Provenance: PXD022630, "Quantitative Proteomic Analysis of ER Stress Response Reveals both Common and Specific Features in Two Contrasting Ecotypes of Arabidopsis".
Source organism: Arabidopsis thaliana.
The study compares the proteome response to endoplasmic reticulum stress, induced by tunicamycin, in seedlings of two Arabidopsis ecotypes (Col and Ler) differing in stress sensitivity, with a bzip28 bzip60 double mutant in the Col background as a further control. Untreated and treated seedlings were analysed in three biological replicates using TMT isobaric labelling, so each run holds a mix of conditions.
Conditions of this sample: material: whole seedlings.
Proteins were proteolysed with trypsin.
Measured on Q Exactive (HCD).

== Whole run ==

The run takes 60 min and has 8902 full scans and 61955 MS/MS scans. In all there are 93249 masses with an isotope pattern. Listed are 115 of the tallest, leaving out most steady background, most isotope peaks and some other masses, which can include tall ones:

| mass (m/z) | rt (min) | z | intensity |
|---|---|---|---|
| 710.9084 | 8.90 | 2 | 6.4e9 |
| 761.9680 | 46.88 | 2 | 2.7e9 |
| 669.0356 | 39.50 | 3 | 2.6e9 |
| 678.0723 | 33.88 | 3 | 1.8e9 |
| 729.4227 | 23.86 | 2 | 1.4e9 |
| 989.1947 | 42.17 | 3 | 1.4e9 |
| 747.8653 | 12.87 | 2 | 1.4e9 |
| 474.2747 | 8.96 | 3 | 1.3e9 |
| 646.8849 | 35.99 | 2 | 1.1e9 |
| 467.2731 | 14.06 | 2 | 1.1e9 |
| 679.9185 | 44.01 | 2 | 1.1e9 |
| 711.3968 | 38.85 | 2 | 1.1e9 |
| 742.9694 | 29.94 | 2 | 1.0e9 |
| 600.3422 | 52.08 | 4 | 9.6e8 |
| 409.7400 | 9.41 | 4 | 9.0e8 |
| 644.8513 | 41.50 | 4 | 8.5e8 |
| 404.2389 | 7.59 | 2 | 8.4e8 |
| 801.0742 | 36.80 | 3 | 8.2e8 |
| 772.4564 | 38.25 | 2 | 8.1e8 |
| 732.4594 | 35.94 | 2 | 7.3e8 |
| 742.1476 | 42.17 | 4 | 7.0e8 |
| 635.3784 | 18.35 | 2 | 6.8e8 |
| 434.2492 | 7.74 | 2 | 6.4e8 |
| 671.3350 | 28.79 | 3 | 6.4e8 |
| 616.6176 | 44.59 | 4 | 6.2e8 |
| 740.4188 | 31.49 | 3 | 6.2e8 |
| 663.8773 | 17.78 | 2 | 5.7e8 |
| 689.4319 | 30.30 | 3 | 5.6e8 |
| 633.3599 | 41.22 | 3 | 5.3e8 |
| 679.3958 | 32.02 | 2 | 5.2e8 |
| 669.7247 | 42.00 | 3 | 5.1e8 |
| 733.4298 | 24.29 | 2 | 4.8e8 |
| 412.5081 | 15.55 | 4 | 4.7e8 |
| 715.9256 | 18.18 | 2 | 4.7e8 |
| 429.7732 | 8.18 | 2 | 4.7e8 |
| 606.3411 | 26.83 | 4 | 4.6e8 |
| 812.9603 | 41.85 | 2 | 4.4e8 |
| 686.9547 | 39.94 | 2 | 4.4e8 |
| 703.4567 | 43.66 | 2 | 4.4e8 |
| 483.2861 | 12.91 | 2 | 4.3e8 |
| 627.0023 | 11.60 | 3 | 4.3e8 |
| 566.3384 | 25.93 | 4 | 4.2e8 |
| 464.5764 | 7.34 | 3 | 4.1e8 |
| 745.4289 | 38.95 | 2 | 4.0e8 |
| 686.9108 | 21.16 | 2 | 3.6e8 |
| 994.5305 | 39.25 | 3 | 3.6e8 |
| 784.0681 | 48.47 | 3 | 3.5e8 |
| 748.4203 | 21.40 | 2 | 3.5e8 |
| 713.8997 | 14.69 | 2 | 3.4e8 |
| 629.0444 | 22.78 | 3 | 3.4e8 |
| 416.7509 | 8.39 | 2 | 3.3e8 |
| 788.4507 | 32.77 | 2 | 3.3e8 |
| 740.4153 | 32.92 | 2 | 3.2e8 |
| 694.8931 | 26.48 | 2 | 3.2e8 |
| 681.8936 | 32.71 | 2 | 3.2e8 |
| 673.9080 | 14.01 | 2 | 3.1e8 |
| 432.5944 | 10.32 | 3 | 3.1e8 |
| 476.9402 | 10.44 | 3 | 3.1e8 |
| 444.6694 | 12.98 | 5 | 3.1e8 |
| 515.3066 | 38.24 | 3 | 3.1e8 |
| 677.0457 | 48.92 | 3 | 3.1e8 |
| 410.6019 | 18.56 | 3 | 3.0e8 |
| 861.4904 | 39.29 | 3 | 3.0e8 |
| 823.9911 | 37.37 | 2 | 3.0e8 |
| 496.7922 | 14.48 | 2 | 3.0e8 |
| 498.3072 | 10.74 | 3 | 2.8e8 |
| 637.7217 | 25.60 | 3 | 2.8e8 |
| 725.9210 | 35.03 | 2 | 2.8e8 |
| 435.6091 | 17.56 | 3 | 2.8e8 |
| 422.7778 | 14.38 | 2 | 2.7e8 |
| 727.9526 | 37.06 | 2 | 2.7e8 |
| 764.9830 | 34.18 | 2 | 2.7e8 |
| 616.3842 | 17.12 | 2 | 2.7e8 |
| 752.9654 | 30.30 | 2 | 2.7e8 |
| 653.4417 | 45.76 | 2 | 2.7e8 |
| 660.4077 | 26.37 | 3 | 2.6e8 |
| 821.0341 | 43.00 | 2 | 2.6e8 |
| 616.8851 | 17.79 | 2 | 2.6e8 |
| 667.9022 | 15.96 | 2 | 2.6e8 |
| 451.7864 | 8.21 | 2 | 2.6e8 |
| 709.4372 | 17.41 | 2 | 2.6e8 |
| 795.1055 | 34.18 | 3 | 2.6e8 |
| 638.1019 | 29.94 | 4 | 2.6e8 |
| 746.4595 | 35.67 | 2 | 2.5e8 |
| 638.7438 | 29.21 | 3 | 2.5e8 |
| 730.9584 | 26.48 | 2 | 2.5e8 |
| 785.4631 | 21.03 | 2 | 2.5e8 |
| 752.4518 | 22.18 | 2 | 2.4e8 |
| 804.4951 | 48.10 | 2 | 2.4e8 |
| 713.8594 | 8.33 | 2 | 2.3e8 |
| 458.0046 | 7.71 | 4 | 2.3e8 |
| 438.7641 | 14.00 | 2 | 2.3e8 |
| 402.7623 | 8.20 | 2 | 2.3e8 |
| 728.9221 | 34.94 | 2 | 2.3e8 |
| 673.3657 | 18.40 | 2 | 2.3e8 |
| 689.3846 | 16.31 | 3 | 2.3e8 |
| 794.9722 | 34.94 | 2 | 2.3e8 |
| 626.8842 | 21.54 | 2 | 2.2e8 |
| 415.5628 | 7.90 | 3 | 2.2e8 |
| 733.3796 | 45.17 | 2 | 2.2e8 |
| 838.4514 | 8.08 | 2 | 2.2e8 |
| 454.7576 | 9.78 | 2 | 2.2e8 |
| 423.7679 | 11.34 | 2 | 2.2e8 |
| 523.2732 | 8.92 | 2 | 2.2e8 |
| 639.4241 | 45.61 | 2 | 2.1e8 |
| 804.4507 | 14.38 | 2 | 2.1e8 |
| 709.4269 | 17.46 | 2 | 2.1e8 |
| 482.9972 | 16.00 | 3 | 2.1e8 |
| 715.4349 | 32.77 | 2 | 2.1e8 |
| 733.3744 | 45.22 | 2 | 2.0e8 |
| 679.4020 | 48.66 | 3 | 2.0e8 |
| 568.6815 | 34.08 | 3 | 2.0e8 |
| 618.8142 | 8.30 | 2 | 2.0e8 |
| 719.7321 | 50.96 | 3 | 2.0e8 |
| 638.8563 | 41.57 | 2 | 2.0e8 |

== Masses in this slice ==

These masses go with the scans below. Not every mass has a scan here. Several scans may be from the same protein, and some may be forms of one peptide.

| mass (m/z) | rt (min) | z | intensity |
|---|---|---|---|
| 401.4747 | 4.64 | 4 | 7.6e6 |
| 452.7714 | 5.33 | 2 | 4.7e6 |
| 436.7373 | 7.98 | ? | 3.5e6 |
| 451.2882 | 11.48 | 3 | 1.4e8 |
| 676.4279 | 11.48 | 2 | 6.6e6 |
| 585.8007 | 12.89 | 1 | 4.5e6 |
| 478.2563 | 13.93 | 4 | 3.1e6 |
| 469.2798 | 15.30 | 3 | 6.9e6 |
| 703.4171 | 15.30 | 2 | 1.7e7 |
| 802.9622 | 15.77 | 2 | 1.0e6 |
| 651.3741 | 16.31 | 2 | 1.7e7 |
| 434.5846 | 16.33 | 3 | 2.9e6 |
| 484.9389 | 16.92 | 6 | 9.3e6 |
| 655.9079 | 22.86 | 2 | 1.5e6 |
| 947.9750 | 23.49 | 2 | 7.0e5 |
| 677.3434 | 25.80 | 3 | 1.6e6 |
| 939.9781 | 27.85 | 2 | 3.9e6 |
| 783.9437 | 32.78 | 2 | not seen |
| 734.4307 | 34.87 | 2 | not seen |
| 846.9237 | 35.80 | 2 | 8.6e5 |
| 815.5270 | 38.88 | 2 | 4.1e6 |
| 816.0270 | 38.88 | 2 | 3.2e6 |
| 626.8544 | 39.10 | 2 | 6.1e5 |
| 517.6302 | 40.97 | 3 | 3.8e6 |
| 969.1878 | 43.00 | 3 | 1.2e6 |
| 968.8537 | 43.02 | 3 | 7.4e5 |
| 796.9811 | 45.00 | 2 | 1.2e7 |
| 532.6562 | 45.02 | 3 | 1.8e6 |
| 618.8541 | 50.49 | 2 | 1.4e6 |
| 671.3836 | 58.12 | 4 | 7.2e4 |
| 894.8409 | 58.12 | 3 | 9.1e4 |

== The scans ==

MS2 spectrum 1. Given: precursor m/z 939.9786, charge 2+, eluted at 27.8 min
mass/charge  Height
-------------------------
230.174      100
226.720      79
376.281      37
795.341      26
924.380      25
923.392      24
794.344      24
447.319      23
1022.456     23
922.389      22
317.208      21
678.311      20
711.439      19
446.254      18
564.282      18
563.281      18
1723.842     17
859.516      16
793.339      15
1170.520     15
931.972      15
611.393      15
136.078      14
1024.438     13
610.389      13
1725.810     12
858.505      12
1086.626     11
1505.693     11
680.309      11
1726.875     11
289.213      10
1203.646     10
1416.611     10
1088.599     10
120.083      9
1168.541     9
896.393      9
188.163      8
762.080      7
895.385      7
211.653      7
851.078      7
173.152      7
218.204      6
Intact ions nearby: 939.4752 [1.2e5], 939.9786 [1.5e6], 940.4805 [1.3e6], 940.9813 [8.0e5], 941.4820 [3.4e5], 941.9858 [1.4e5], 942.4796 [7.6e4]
Peak annotations: y_1 +K[+229.1629] (376.281), y_2 +A (447.319), y_3 +Y (610.389), y_4 +T (711.439), y_5 +F (858.505), y_7 +EV (1086.626), b_1 +[+229.1629]-S (317.208), b_3 +MD (563.281), b_4 +D (678.311), b_5 +D (793.339), b_6 +E (922.389), b_8 +VF (1168.541), a_1 (289.213), imm F (120.083), imm Y (136.078), cleaved tag (230.174), b_6 iso1 (923.392), b_6 iso2 (924.380)
Possible identities:
1. [+229.1629]-SMDDDEVFTYAK[+229.1629] (almost certain, 99%)

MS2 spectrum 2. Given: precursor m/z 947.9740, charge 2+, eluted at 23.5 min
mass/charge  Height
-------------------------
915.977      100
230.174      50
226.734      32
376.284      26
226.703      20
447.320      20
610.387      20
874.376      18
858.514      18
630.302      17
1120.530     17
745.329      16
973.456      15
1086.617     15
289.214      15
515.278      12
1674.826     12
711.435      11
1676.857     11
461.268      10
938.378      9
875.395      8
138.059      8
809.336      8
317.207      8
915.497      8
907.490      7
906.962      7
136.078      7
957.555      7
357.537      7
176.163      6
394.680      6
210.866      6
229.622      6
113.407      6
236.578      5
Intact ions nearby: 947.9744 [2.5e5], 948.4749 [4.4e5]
Against scan 1, this peptide measures about 15.99 Da heavier. The peaks in common include scan 1's b_1, y_1, y_2, y_3, y_4, y_5 and y_7. Moved by the same mass: scan 1's b_5 to 809.336, b_6 to 938.378.
Peak annotations: y_1 +K[+229.1629] (376.284), y_2 +A (447.320), y_3 +Y (610.387), y_4 +T (711.435), y_5 +F (858.514), y_7 +EV (1086.617), b_1 +[+229.1629]-S (317.207), b_5 (809.336), b_6 +E (938.378), b_3-CH4SO (515.278), b_4-CH4SO (630.302), b_5-CH4SO (745.329), b_6-CH4SO (874.376), b_7-CH4SO (973.456), b_8-CH4SO (1120.530), a_1 (289.214), precursor-CH4SO^2+ (915.977), imm Y (136.078), cleaved tag (230.174)
Possible identities:
1. [+229.1629]-SM[+15.9949]DDDEVFTYAK[+229.1629] (almost certain, 99%)

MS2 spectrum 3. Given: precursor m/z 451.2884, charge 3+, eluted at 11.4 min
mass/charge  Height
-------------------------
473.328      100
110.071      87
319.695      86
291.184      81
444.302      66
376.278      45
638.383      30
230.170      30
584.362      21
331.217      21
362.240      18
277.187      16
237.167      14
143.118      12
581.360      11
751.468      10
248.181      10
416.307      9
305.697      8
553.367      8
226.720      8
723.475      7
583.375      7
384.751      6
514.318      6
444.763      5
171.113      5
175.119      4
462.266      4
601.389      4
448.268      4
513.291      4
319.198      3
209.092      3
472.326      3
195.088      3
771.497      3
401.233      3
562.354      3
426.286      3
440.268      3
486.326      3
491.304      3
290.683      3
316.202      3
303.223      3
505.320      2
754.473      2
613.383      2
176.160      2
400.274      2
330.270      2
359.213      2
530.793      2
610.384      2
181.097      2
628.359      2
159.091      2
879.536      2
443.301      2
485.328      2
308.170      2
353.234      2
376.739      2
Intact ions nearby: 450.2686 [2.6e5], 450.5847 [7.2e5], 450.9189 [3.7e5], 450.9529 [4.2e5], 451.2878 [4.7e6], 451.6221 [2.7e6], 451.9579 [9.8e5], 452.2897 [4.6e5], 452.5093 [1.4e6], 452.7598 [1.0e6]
Peak annotations: y_1 +K[+229.1629] (376.278), y_2 +P (473.328), y_2^2+ (237.167), y_3 +Q (601.389), y_5 +GL (771.497), b_1 +[+229.1629]-T (331.217), b_2 +L (444.302), b_3 +H (581.360), b_3^2+ (291.184), b_4 +G (638.383), b_4^2+ (319.695), b_5 +L (751.468), b_6 +Q (879.536), b_6^2+ (440.268), y_3-H2O (583.375), y_3-NH3 (584.362), y_5-NH3 (754.473), b_2-H2O (426.286), a_1 (303.223), a_2 (416.307), a_3 (553.367), a_4 (610.384), a_5 (723.475), int. GL-CO (143.118), int. GL (171.113), int. HG (195.088), int. LHG (308.170), imm H (110.071), cleaved tag (230.170)
Possible identities:
1. [+229.1629]-TLHGLQPK[+229.1629] (highly likely, 90%)

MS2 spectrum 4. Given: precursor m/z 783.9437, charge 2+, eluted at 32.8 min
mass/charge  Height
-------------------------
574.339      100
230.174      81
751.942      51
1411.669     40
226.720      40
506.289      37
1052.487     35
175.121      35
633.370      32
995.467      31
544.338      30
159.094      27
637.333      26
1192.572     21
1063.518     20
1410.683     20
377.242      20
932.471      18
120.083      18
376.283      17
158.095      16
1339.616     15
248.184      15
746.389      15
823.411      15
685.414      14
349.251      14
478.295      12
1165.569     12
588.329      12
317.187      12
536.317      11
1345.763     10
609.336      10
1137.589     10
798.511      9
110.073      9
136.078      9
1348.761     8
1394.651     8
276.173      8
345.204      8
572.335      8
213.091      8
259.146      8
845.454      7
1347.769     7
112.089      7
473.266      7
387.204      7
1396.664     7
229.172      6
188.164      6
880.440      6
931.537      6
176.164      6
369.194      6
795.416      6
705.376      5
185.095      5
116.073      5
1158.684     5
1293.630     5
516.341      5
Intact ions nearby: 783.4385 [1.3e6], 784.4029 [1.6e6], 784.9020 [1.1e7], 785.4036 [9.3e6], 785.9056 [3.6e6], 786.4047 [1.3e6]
Peak annotations: y_1 +R (175.121), b_1 +[+229.1629]-D (345.204), b_2 +Q (473.266), b_3 +V (572.335), b_4 +L (685.414), b_5 +L (798.511), y_1-NH3 (158.095), y_7-CH4SO (705.376), y_11-CH4SO (1158.684), a_3 (544.338), precursor-CH4SO^2+ (751.942), imm R-NH3 (112.089), imm F (120.083), cleaved tag (230.174)
Possible identities:
1. [+229.1629]-DQVLLFAAM[+15.9949]ASR (highly likely, 90%)
Another precursor seems to contribute: [+229.1629]-FEMWGDGLQTR/2 at m/z 784.89, with y_2 (276.173), b_2 (506.289), y_5 (574.339), b_3 (637.333), y_7 (746.389), b_4 (823.411), b_5 (880.440), y_8 (932.471), b_6 (995.467), b_7 (1052.487), y_9 (1063.518), b_8 (1165.569), y_10 (1192.572), b_9 (1293.630)

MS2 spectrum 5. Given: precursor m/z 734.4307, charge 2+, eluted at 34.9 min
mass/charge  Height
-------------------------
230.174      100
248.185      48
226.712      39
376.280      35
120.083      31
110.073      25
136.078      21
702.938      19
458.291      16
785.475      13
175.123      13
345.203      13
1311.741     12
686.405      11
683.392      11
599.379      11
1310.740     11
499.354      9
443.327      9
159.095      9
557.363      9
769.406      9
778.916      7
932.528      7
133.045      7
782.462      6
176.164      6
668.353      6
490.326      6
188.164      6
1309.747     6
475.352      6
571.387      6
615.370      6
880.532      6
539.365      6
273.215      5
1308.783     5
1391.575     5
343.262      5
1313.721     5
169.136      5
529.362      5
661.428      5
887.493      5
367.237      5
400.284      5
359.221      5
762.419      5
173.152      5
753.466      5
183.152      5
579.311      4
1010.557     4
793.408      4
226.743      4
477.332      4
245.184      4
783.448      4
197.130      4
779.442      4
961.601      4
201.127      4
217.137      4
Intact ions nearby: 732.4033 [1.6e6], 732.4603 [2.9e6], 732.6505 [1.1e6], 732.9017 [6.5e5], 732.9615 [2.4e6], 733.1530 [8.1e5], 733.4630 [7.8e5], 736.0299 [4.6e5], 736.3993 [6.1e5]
Peak annotations: y_1 +K[+229.1629] (376.280), y_3 +FC[+57.0215] (683.392), y_4 +V (782.462), y_6 +VE (1010.557), b_1 +[+229.1629]-N[+0.9840] (345.203), b_2 +L (458.291), b_3 +V (557.363), b_4 +E (686.405), b_5 +V (785.475), b_6 +F (932.528), b_3-H2O (539.365), a_3 (529.362), imm F (120.083), imm C(cam) (133.045), cleaved tag (230.174)
Possible identities:
1. [+229.1629]-N[+0.9840]LVEVFC[+57.0215]K[+229.1629] (almost certain, 99%)

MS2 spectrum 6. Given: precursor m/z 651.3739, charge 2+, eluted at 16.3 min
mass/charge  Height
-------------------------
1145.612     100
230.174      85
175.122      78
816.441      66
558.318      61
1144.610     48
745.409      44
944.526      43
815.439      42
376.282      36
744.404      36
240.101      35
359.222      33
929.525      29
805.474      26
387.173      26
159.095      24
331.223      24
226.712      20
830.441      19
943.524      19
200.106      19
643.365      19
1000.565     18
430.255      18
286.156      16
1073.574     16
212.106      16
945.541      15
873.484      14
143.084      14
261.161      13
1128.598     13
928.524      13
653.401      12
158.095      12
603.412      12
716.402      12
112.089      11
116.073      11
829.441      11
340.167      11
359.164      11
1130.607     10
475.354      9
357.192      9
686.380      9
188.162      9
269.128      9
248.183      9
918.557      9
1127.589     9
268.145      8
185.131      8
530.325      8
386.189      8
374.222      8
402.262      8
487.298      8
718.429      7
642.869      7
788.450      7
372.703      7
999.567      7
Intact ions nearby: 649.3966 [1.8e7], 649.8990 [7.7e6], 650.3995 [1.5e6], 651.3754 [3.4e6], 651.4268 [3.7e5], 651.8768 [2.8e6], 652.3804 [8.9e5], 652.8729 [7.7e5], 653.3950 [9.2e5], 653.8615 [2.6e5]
Peak annotations: y_1 +R (175.122), y_3 +AQ (374.222), y_4 +L (487.298), y_8 (943.524), b_1 +[+229.1629]-E (359.222), b_2 +A (430.255), b_3 +Q (558.318), b_4 +W (744.404), b_5 +A (815.439), b_6 +L (928.524), b_7 +A (999.567), y_1-NH3 (158.095), y_2-NH3 (286.156), y_3-NH3 (357.192), a_1 (331.223), a_2 (402.262), a_3 (530.325), a_4 (716.402), precursor-NH3^2+ (642.869), int. AQW (386.189), imm R-NH3 (112.089), imm W (159.095), cleaved tag (230.174)
Possible identities:
1. [+229.1629]-EAQWALAQR (almost certain, 99%)

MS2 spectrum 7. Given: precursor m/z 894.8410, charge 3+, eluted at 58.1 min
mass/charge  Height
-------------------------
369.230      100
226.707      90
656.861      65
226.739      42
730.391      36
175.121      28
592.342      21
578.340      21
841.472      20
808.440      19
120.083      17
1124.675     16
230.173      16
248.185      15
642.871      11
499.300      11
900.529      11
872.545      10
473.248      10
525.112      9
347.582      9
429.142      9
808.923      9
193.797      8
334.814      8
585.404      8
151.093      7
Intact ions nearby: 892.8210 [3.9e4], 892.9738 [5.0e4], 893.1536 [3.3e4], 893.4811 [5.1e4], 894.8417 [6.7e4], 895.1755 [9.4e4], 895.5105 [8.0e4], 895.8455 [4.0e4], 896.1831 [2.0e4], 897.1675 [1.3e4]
Peak annotations: y_1 +R (175.121), y_3 +PP (369.230), y_7 (841.472), y_10 +GLL (1124.675), b_2^2+ +TK[+229.1629] (230.173), b_7 (900.529), b_8^2+ +P (499.300), b_9^2+ +W (592.342), b_10^2+ +E (656.861), b_11^2+ +F (730.391), b_13^2+ +VG (808.440), int. PLFD (473.248), imm F (120.083)
Possible identities:
1. TK[+229.1629]ESPGAPWEFVGLLPLFDPPR (highly likely, 90%)

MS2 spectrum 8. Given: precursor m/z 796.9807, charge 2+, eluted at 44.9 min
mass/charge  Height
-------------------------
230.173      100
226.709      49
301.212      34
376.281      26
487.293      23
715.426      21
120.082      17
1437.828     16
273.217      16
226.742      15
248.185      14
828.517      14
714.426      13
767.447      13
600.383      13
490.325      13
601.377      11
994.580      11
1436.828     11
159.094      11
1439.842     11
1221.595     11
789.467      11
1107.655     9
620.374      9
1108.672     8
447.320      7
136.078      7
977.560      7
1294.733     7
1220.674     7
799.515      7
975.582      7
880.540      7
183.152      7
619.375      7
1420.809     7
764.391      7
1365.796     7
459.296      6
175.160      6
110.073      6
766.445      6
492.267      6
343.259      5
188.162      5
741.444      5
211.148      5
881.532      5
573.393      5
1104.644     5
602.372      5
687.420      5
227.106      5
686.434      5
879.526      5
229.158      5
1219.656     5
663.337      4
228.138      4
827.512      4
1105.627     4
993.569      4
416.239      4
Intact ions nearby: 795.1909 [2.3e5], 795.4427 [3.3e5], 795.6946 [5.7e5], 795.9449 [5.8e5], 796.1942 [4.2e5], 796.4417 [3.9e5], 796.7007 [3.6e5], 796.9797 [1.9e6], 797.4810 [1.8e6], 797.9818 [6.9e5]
Peak annotations: y_1 +K[+229.1629] (376.281), y_2 +N (490.325), y_3 +E (619.375), y_4 +F (766.445), y_5 +L (879.526), y_6 +N (993.569), b_1 +[+229.1629]-A (301.212), b_2 +W (487.293), b_3 +L (600.383), b_4 +N (714.426), b_5 +L (827.512), a_1 (273.217), a_2 (459.296), a_4 (686.434), a_5 (799.515), imm F (120.082), imm W (159.094), cleaved tag (230.173)
Possible identities:
1. [+229.1629]-AWLNLFENK[+229.1629] (almost certain, 99%)

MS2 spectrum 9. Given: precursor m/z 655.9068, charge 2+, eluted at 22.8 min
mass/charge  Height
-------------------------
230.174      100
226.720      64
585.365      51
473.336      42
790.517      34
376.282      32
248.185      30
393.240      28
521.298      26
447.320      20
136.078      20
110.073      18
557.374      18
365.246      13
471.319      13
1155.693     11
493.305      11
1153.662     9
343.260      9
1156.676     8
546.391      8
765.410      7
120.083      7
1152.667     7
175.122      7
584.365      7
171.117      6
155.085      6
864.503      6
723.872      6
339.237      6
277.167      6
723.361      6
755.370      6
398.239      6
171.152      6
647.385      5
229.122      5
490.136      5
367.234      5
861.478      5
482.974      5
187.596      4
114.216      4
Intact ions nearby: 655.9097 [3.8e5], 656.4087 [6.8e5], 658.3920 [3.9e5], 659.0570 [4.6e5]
Peak annotations: y_1 +K[+229.1629] (376.282), y_2 +A (447.320), y_3 +V (546.391), y_5 +PF (790.517), b_1 +[+229.1629]-Y (393.240), b_2 +Q (521.298), b_5 +PFV (864.503), a_1 (365.246), a_2 (493.305), imm F (120.083), imm Y (136.078), cleaved tag (230.174)
Possible identities:
1. [+229.1629]-YQPFVAK[+229.1629] (highly likely, 90%)

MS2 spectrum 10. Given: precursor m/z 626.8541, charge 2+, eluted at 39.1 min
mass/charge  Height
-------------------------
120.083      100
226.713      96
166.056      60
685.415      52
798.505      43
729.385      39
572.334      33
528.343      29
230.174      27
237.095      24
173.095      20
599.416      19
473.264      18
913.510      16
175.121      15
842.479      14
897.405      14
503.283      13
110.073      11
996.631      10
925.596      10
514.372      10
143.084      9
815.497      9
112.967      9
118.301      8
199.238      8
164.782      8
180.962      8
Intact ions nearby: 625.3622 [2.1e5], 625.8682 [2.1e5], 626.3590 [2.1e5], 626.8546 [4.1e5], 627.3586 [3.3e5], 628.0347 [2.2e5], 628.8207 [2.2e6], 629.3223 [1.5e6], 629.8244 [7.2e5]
Against scan 4, the neutral mass is about 314.18 Da lighter. Recurring here: that scan's b_2, b_3, b_4 and b_5.
Peak annotations: y_1 +M[+15.9949] (166.056), y_2 +A (237.095), b_2 +[+229.1629]-DQ (473.264), b_3 +V (572.334), b_4 +L (685.415), b_5 +L (798.505), y_2-CH4SO (173.095), int. AA (143.084), imm F (120.083), cleaved tag (230.174)
Possible identities:
1. [+229.1629]-DQVLLFAAM[+15.9949] (almost certain, 99%)

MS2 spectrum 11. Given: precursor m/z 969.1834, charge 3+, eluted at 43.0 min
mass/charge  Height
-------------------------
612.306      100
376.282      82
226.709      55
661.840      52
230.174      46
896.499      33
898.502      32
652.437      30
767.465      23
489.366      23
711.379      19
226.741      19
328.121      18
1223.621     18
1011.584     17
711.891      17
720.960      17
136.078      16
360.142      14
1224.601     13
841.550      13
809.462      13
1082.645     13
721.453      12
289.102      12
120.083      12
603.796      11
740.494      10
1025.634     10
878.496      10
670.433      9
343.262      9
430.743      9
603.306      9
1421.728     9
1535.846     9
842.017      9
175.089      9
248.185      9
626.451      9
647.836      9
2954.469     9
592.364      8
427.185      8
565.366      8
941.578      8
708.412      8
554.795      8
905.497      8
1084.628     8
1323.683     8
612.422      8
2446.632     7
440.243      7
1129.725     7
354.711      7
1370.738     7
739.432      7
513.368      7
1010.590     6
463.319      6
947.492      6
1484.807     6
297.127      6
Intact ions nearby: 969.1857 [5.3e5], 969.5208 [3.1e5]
Peak annotations: y_1 +K[+229.1629] (376.282), y_2 +I (489.366), y_3 +Y (652.437), y_4 +D (767.465), y_5 +M (898.502), y_6 +L (1011.584), y_7 +A (1082.645), y_9 +C[+57.0215]Q (1370.738), b_1 +[+229.1629]-L (343.262), b_4 +HNN (708.412), b_4^2+ (354.711), b_5 +T (809.462), b_6 +S (896.499), b_8^2+ +PD (554.795), b_9 +D (1223.621), b_9^2+ (612.306), b_10^2+ +V (661.840), b_11 +V (1421.728), b_11^2+ (711.379), b_15^2+ (947.492), b_6-H2O (878.496), b_6-NH3^2+ (440.243), b_9-H2O^2+ (603.306), b_9-NH3^2+ (603.796), int. C[+57.0215]Q (289.102), int. PDD (328.121), int. C[+57.0215]QA (360.142), int. PDDV (427.185), imm Y (136.078), cleaved tag (230.174), b_11^2+ iso1 (711.891)
Possible identities:
1. [+229.1629]-LHNNTSPDDVVIC[+57.0215]QALMDYIK[+229.1629] isolated at M+1 (highly likely, 95%)

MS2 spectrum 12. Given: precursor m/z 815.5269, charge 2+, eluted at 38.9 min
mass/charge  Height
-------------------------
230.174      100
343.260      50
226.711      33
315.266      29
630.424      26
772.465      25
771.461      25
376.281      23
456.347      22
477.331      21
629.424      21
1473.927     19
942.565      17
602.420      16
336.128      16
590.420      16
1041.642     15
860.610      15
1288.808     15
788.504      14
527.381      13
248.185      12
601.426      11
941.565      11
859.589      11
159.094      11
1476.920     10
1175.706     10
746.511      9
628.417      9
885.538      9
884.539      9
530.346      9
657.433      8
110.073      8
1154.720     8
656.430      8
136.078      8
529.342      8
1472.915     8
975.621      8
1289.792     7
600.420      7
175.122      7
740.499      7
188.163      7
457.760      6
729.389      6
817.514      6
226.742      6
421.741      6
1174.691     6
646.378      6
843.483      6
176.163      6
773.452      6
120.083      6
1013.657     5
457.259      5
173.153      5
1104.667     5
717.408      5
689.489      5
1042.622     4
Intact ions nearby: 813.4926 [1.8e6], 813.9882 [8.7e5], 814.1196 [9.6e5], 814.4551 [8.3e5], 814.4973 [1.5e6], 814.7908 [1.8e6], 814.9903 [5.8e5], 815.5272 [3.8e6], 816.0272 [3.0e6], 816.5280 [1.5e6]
Peak annotations: y_1 +K[+229.1629] (376.281), y_2 +T (477.331), y_3 +I (590.420), y_4 +V (689.489), y_5 +G (746.511), y_6 +L (859.589), b_1 +[+229.1629]-I (343.260), b_2 +I (456.347), b_3 +A (527.381), b_4 +E (656.430), b_5 +D (771.461), b_6 +L (884.539), b_7 +G (941.565), a_1 (315.266), cleaved tag (230.174), b_6 iso1 (885.538)
Possible identities:
1. [+229.1629]-IIAEDLGVITK[+229.1629] (almost certain, 99%)

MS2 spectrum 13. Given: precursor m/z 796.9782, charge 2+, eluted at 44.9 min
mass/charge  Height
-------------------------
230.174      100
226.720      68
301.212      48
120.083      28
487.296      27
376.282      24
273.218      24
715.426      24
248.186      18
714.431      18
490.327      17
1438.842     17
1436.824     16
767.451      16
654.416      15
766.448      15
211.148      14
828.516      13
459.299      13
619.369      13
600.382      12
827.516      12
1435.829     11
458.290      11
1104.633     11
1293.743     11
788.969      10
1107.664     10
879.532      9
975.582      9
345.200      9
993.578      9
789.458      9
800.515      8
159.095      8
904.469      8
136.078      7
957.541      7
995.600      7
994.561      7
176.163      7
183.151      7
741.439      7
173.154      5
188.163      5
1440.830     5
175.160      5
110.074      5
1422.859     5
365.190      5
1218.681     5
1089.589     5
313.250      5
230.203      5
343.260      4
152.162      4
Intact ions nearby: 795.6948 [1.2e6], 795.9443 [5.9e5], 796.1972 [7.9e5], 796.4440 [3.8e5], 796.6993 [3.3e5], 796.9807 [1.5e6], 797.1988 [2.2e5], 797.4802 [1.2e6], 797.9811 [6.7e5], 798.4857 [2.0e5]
Same precursor as scan 8 and at about the same time. Shared peaks include scan 8's b_4, b_5, y_1, y_2, y_3, y_4, y_5 and y_6.
Peak annotations: y_1 +K[+229.1629] (376.282), y_2 +N (490.327), y_3 +E (619.369), y_4 +F (766.448), y_5 +L (879.532), y_6 +N (993.578), b_1 +[+229.1629]-A (301.212), b_2 +W (487.296), b_3 +L (600.382), b_4 +N (714.431), b_5 +L (827.516), y_6-H2O (975.582), b_6-NH3 (957.541), a_1 (273.218), a_2 (459.299), imm F (120.083), imm W (159.095), cleaved tag (230.174)
Possible identities:
1. [+229.1629]-AWLNLFENK[+229.1629] (almost certain, 99%)

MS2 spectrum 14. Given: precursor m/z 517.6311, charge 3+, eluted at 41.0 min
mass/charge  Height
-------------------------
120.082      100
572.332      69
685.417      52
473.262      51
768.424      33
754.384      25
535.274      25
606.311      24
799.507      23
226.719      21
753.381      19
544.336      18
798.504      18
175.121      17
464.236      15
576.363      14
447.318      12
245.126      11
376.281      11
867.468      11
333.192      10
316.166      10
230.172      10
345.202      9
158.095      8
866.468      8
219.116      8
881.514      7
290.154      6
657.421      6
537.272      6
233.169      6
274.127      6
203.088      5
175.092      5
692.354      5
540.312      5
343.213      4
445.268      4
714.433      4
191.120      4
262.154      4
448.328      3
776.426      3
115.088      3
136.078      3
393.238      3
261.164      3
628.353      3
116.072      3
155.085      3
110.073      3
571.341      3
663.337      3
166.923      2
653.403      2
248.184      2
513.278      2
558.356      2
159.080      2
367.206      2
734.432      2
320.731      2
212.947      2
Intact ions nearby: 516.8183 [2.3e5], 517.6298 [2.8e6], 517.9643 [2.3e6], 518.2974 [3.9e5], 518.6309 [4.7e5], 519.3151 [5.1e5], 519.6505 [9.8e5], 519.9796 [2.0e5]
Relative to scan 4, this peptide measures about 16.00 Da lighter. The peaks in common include that scan's b_1, b_2, b_3, b_4, b_5 and y_1.
Peak annotations: y_1 +R (175.121), y_2 +S (262.154), y_3 +A (333.192), y_4 +M (464.236), y_5 +A (535.274), y_6 +A (606.311), y_7 +F (753.381), y_8 +L (866.468), b_1 +[+229.1629]-D (345.202), b_2 +Q (473.262), b_3 +V (572.332), b_4 +L (685.417), b_5 +L (798.504), y_1-NH3 (158.095), y_2-NH3 (245.126), y_3-NH3 (316.166), a_2 (445.268), a_3 (544.336), a_4 (657.421), int. AS (159.080), int. AM-CO (175.092), int. FA-CO (191.120), int. AM (203.088), int. FA (219.116), int. LF-CO (233.169), int. LF (261.164), int. AAM (274.127), int. FAA (290.154), imm F (120.082), cleaved tag (230.172)
Possible identities:
1. [+229.1629]-DQVLLFAAMASR (almost certain, 99%)

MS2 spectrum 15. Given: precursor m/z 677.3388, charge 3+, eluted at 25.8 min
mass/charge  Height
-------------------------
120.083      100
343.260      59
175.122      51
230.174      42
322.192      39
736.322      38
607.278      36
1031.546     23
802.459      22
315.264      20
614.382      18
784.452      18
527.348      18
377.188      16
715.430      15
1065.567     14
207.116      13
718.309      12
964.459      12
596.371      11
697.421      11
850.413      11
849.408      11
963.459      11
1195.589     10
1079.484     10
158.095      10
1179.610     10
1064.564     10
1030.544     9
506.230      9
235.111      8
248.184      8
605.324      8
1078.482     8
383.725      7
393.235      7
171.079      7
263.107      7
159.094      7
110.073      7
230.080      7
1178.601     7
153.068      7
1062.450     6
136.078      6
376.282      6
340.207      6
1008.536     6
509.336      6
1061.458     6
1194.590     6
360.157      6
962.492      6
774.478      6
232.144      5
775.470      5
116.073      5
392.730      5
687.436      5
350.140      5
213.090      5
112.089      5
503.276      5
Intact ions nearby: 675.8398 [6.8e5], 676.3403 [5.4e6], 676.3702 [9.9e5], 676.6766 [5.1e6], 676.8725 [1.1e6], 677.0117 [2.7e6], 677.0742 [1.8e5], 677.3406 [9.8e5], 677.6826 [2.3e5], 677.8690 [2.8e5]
Peak annotations: y_1 +R (175.122), y_3 +SD (377.188), y_4 +E (506.230), y_5 +T (607.278), y_6 +E (736.322), y_7 +L (849.408), b_1 +[+229.1629]-I (343.260), b_3 +PS (527.348), b_4 +S (614.382), b_5 +T (715.430), b_6 +S (802.459), b_8 +FD (1064.564), y_1-NH3 (158.095), y_3-NH3 (360.157), y_6-H2O (718.309), y_9-H2O (1061.458), y_9-NH3 (1062.450), b_3-H2O (509.336), b_4-H2O (596.371), b_5-H2O (697.421), b_6-H2O (784.452), a_1 (315.264), a_5 (687.436), a_6 (774.478), int. SF-CO (207.116), int. SF (235.111), int. FD (263.107), int. SFD (350.140), imm R-NH3 (112.089), imm F (120.083), cleaved tag (230.174), a_6 iso1 (775.470), y_7 iso1 (850.413), b_8 iso1 (1065.567)
Possible identities:
1. [+229.1629]-IPSSTSFDN[+0.9840]LETESDR isolated at M+2 (about even, 45%)
2. [+229.1629]-IPSSTSFDNLETESDR isolated at M+3 (about even, 45%)
The 1 Da shift has two readings: isotope or deamidation.

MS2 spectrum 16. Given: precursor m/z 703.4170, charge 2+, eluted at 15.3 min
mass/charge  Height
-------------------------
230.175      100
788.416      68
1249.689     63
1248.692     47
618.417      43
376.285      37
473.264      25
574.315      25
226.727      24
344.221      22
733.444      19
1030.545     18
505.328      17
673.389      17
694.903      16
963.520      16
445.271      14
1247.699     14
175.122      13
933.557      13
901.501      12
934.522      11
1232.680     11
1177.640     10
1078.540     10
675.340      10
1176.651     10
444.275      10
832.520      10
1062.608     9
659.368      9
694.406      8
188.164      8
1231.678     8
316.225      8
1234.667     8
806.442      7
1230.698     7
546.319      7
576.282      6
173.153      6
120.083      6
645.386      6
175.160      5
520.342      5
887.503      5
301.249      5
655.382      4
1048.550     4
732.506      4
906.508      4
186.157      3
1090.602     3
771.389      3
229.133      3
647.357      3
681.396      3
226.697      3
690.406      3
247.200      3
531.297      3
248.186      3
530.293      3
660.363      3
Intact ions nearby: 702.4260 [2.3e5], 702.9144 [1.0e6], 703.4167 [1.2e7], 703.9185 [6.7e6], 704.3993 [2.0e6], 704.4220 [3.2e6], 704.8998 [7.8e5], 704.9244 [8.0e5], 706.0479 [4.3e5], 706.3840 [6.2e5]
Peak annotations: y_1 +K[+229.1629] (376.285), y_2 +E (505.328), y_3 +L (618.417), y_4 +D (733.444), y_5 +V (832.520), y_6 +T (933.557), y_7 +E (1062.608), b_1 +[+229.1629]-N (344.221), b_2 +E (473.264), b_3 +T (574.315), b_4 +V (673.389), b_5 +D (788.416), b_6 +L (901.501), b_7 +E (1030.545), b_4-H2O (655.382), b_5-NH3 (771.389), a_1 (316.225), a_2 (445.271), a_3 (546.319), a_4 (645.386), precursor-H2O^2+ (694.406), precursor-NH3^2+ (694.903), cleaved tag (230.175)
Possible identities:
1. [+229.1629]-NETVDLEK[+229.1629] (almost certain, 99%)
Another precursor seems to contribute: [+229.1629]-VDSQFQVGAAR/2 at m/z 703.90, with y_1 (175.122), b_2 (444.275), b_4 (659.368), b_5 (806.442), y_9 (963.520), y_10 (1078.540), b_8 (1090.602), b_10 (1232.680)

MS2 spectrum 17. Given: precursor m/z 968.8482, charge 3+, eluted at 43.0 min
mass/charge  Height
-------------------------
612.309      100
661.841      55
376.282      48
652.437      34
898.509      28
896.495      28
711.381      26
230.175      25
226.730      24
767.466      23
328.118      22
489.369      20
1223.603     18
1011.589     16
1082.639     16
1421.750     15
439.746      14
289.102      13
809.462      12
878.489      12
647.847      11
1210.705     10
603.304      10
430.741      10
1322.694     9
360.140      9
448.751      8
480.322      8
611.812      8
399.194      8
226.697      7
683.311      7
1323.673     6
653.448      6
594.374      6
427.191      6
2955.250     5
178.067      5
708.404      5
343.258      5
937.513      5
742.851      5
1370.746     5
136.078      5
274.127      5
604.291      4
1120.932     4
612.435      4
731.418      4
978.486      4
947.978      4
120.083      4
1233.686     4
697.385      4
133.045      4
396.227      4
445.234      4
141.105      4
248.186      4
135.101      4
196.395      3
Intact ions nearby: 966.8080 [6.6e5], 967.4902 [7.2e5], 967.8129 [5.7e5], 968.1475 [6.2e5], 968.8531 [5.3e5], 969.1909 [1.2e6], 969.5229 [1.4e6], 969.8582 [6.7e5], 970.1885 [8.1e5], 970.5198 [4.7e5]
Peak annotations: y_1 +K[+229.1629] (376.282), y_2 +I (489.369), y_3 +Y (652.437), y_4 +D (767.466), y_5 +M (898.509), y_6 +L (1011.589), y_7 +A (1082.639), y_8 +Q (1210.705), y_9 +C[+57.0215] (1370.746), b_1 +[+229.1629]-L (343.258), b_2 +H (480.322), b_3 +N (594.374), b_4 +N (708.404), b_5 +T (809.462), b_6 +S (896.495), b_6^2+ (448.751), b_9 +PDD (1223.603), b_9^2+ (612.309), b_10 +V (1322.694), b_10^2+ (661.841), b_11 +V (1421.750), b_11^2+ (711.381), y_14-NH3^2+ (947.978), b_5-H2O^2+ (396.227), b_6-H2O (878.489), b_6-H2O^2+ (439.746), b_9-H2O^2+ (603.304), int. IC[+57.0215] (274.127), int. C[+57.0215]Q (289.102), int. PDD (328.118), int. C[+57.0215]QA (360.140), int. PDDV (427.191), imm C(cam) (133.045), imm Y (136.078), cleaved tag (230.175), y_3 iso1 (653.448)
Possible identities:
1. [+229.1629]-LHNNTSPDDVVIC[+57.0215]QALMDYIK[+229.1629] (almost certain, 99%)

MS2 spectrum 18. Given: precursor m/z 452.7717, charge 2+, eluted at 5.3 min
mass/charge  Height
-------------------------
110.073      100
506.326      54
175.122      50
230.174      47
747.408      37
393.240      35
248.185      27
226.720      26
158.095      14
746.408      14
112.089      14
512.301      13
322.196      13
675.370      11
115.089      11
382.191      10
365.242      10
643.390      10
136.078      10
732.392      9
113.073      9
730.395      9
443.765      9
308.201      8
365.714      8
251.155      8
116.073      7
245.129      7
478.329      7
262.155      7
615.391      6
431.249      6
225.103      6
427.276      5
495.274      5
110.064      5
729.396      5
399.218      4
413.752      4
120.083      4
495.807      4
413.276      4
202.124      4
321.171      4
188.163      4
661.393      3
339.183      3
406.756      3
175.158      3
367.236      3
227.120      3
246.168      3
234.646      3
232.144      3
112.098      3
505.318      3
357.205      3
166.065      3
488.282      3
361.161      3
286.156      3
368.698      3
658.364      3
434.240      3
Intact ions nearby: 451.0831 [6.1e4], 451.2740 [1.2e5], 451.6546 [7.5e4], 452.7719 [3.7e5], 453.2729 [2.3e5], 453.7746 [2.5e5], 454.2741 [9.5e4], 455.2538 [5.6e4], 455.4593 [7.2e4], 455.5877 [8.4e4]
Peak annotations: no assignments
Possible identities: none found

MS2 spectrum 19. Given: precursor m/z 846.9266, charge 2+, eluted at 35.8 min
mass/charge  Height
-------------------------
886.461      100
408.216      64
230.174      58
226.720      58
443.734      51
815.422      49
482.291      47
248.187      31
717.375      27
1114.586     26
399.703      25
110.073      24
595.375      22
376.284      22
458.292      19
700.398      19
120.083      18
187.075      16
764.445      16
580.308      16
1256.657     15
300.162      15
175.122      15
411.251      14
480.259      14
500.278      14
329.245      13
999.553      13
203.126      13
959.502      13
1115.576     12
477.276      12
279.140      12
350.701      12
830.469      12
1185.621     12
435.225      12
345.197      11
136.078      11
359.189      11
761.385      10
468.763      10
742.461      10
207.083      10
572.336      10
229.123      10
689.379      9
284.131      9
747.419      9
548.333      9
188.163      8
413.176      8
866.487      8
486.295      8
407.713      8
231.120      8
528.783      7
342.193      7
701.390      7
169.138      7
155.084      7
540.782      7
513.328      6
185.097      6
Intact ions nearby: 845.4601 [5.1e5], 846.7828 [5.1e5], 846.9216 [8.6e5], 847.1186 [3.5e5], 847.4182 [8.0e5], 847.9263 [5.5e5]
Peak annotations: y_2 +GM (207.083), b_1 +[+229.1629]-V (329.245), b_2 +E (458.292), b_3 +N (572.336), b_4 +Q (700.398), b_5 +D (815.422), b_6 +A (886.461), b_7 +I (999.553), b_8 +D (1114.586), b_9 +A (1185.621), b_10 +A (1256.657), int. DAI (300.162), int. AMVG (359.189), cleaved tag (230.174), b_4 iso1 (701.390), b_8 iso1 (1115.576)
Possible identities:
1. [+229.1629]-VENQDAIDAAMVGM (almost certain, 99%)

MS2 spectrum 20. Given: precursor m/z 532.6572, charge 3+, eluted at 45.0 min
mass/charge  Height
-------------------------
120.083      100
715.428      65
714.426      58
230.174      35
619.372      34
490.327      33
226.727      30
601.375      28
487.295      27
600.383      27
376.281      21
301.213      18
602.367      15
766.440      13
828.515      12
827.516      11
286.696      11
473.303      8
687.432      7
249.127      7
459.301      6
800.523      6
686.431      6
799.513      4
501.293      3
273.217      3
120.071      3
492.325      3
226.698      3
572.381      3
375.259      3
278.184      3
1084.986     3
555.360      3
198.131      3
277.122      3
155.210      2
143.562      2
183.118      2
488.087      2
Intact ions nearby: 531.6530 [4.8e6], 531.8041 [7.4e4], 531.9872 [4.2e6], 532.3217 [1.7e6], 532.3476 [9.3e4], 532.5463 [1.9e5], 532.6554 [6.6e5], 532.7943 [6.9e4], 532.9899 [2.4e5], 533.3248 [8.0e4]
Peak annotations: y_1 +K[+229.1629] (376.281), y_2 +N (490.327), y_3 +E (619.372), y_4 +F (766.440), b_1 +[+229.1629]-A (301.213), b_2 +W (487.295), b_3 +L (600.383), b_4 +N (714.426), b_5 +L (827.516), y_2-NH3 (473.303), a_1 (273.217), a_2 (459.301), a_3 (572.381), a_4 (686.431), a_5 (799.513), int. FE-CO (249.127), int. FE (277.122), imm F (120.083), cleaved tag (230.174), a_4 iso1 (687.432), b_4 iso1 (715.428), a_5 iso1 (800.523), b_5 iso1 (828.515)
Possible identities:
1. [+229.1629]-AWLNLFENK[+229.1629] isolated at M+3 (almost certain, 99%)

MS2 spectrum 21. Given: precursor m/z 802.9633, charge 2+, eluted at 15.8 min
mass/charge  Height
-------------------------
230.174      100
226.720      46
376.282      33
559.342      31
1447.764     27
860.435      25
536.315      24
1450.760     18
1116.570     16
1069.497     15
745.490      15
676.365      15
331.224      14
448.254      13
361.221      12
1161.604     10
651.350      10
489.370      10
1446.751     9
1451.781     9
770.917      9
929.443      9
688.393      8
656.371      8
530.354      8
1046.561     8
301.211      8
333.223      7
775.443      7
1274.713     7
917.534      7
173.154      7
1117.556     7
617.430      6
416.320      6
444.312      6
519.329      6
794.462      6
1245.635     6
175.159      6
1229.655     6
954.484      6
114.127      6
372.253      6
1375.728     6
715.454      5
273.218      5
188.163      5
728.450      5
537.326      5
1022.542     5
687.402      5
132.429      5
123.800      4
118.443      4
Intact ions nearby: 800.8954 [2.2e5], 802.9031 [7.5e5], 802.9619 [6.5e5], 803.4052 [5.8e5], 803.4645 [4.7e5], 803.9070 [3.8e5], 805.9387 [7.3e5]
Peak annotations: y_1 +K[+229.1629] (376.282), y_2 +L (489.370), y_4 +GA (617.430), y_5 +Q (745.490), y_7 +GD (917.534), y_8 +E (1046.561), y_9 +D (1161.604), y_10 +L (1274.713), b_1 +[+229.1629]-T (331.224), b_2 +L (444.312), b_3 +D (559.342), b_4 +E (688.393), b_6 +GD (860.435), b_9 +QGA (1116.570), b_10 +L (1229.655), y_5-NH3 (728.450), a_2 (416.320), precursor-NH3^2+ (794.462), cleaved tag (230.174), b_9 iso1 (1117.556)
Possible identities:
1. [+229.1629]-TLDEGDQGALK[+229.1629] (almost certain, 99%)

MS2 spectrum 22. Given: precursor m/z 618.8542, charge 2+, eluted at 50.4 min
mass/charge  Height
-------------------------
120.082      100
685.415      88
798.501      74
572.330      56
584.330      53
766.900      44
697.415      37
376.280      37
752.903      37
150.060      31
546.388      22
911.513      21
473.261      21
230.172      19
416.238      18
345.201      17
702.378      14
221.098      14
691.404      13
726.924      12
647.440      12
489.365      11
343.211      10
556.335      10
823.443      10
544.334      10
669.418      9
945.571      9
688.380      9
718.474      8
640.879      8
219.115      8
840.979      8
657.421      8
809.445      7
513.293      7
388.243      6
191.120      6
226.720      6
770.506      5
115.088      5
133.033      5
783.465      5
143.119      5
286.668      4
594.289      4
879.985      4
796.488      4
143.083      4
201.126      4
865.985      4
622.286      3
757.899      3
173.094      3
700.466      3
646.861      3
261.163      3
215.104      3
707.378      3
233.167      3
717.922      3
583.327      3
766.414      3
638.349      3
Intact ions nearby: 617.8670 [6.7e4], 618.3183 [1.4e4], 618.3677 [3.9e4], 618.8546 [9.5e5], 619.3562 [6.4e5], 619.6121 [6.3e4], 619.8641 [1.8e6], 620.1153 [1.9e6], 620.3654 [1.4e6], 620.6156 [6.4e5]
Compared with scan 10, the neutral mass is about 16.00 Da lighter. The peaks in common include that scan's b_2, b_3, b_4 and b_5. Shifted by that mass: scan 10's y_1 to 150.060, y_2 to 221.098.
Peak annotations: y_1 +M (150.060), y_2 +A (221.098), b_1 +[+229.1629]-D (345.201), b_2 +Q (473.261), b_3 +V (572.330), b_4 +L (685.415), b_5 +L (798.501), b_6 +F (945.571), a_3 (544.334), a_4 (657.421), a_5 (770.506), int. AA-CO (115.088), int. AA (143.083), int. FA-CO (191.120), int. FA (219.115), int. LF-CO (233.167), int. LF (261.163), imm F (120.082), cleaved tag (230.172)
Possible identities:
1. [+229.1629]-DQVLLFAAM (almost certain, 99%)

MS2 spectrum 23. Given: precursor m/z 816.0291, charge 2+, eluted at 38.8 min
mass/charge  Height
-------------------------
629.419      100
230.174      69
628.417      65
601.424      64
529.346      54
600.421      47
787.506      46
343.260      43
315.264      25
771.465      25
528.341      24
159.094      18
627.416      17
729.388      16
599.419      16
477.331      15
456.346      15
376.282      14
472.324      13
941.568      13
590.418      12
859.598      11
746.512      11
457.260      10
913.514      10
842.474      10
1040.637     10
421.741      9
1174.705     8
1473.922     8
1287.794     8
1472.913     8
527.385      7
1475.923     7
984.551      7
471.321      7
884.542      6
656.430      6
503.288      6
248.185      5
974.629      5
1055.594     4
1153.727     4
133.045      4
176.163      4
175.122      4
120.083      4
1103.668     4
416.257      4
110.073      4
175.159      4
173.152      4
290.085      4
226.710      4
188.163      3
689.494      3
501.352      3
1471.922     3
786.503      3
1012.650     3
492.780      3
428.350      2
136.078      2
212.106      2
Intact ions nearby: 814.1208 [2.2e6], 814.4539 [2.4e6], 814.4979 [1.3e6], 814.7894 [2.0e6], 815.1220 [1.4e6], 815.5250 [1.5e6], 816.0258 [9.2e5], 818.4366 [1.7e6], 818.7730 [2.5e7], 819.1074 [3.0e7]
Peak annotations: y_1 +K[+229.1629] (376.282), y_2 +T (477.331), y_3 +I (590.418), y_4 +V (689.494), y_5 +G (746.512), y_6 +L (859.598), y_7 +D (974.629), y_8 +E (1103.668), y_9 +A (1174.705), y_10 +I (1287.794), b_1 +[+229.1629]-I (343.260), b_2 +I (456.346), b_3 +A (527.385), b_4 +E (656.430), b_5 +D (771.465), b_6 +L (884.542), b_7 +G (941.568), b_8 +V (1040.637), b_9 +I (1153.727), a_1 (315.264), a_2 (428.350), a_8 (1012.650), cleaved tag (230.174)
Possible identities:
1. [+229.1629]-IIAEDLGVITK[+229.1629] isolated at M+1 (almost certain, 99%)

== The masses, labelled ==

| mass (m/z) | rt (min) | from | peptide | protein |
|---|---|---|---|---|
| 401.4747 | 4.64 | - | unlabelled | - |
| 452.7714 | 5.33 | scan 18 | unlabelled | - |
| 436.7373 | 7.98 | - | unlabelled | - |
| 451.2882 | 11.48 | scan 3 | [+229.1629]-TLHGLQPK[+229.1629] | AHA2 (or a close relative) |
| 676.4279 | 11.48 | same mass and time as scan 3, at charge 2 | [+229.1629]-TLHGLQPK[+229.1629] | AHA2 (or a close relative) |
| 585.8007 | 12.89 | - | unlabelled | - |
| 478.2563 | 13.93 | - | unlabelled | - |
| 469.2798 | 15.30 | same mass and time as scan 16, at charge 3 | [+229.1629]-NETVDLEK[+229.1629] | AHA2 (or a close relative) |
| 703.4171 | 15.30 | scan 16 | [+229.1629]-NETVDLEK[+229.1629] | AHA2 (or a close relative) |
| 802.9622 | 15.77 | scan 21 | [+229.1629]-TLDEGDQGALK[+229.1629] | GWD1 |
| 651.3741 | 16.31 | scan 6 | [+229.1629]-EAQWALAQR | AHA2 (or a close relative) |
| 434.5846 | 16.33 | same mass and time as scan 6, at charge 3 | [+229.1629]-EAQWALAQR | AHA2 (or a close relative) |
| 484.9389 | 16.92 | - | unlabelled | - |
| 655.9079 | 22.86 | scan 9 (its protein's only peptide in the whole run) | [+229.1629]-YQPFVAK[+229.1629] | XTH31 (rests on one peptide) |
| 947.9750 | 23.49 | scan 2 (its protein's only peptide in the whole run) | [+229.1629]-SM[+15.9949]DDDEVFTYAK[+229.1629] | PDX11 (rests on one peptide) |
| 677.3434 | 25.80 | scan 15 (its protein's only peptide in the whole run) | [+229.1629]-IPSSTSFDN[+0.9840]LETESDR isolated at M+2 (uncertain) | DPE1 (rests on one peptide) |
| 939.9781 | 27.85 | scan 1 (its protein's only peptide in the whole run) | [+229.1629]-SMDDDEVFTYAK[+229.1629] | PDX11 (rests on one peptide) |
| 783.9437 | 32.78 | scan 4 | [+229.1629]-DQVLLFAAM[+15.9949]ASR | AHA2 (or a close relative) |
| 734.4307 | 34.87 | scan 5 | [+229.1629]-N[+0.9840]LVEVFC[+57.0215]K[+229.1629] | AHA2 (or a close relative) |
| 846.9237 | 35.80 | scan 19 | [+229.1629]-VENQDAIDAAMVGM | AHA2 (or a close relative) |
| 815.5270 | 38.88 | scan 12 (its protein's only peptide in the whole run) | [+229.1629]-IIAEDLGVITK[+229.1629] | DPE1 (rests on one peptide) |
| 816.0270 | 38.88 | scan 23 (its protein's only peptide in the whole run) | [+229.1629]-IIAEDLGVITK[+229.1629] isolated at M+1 | DPE1 (rests on one peptide) |
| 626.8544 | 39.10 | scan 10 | [+229.1629]-DQVLLFAAM[+15.9949] | AHA2 (or a close relative) |
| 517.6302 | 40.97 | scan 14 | [+229.1629]-DQVLLFAAMASR | AHA2 (or a close relative) |
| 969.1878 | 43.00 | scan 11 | [+229.1629]-LHNNTSPDDVVIC[+57.0215]QALMDYIK[+229.1629] isolated at M+1 | GWD1 |
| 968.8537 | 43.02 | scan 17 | [+229.1629]-LHNNTSPDDVVIC[+57.0215]QALMDYIK[+229.1629] | GWD1 |
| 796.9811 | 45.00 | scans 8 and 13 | [+229.1629]-AWLNLFENK[+229.1629] | AHA2 |
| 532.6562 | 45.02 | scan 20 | [+229.1629]-AWLNLFENK[+229.1629] isolated at M+3 | AHA2 |
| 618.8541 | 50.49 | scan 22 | [+229.1629]-DQVLLFAAM | AHA2 (or a close relative) |
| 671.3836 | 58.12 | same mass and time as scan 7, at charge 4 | TK[+229.1629]ESPGAPWEFVGLLPLFDPPR | AHA2 |
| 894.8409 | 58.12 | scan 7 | TK[+229.1629]ESPGAPWEFVGLLPLFDPPR | AHA2 |

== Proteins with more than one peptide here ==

- Scans 3, 4, 5, 6, 7, 8, 10, 13, 14, 16, 19, 20 and 22: 9 peptides of ATPase 2, plasma membrane-type (AHA2, P19456). These scans cover residues 9-16, 344-351, 356-381, 469-490, 849-857 and 872-888 of its 948 residues. 7 of the peptides could also come from a close relative.
- Scans 11, 17 and 21: 2 peptides of Alpha-glucan water dikinase 1, chloroplastic (GWD1, Q9SAC6). These scans cover residues 631-651 and 1146-1156 of its 1399 residues.
- Scans 12, 15 and 23: 2 peptides of 4-alpha-glucanotransferase DPE1, chloroplastic/amyloplastic (DPE1, Q9LV91). These scans cover residues 417-427 and 550-565 of its 576 residues.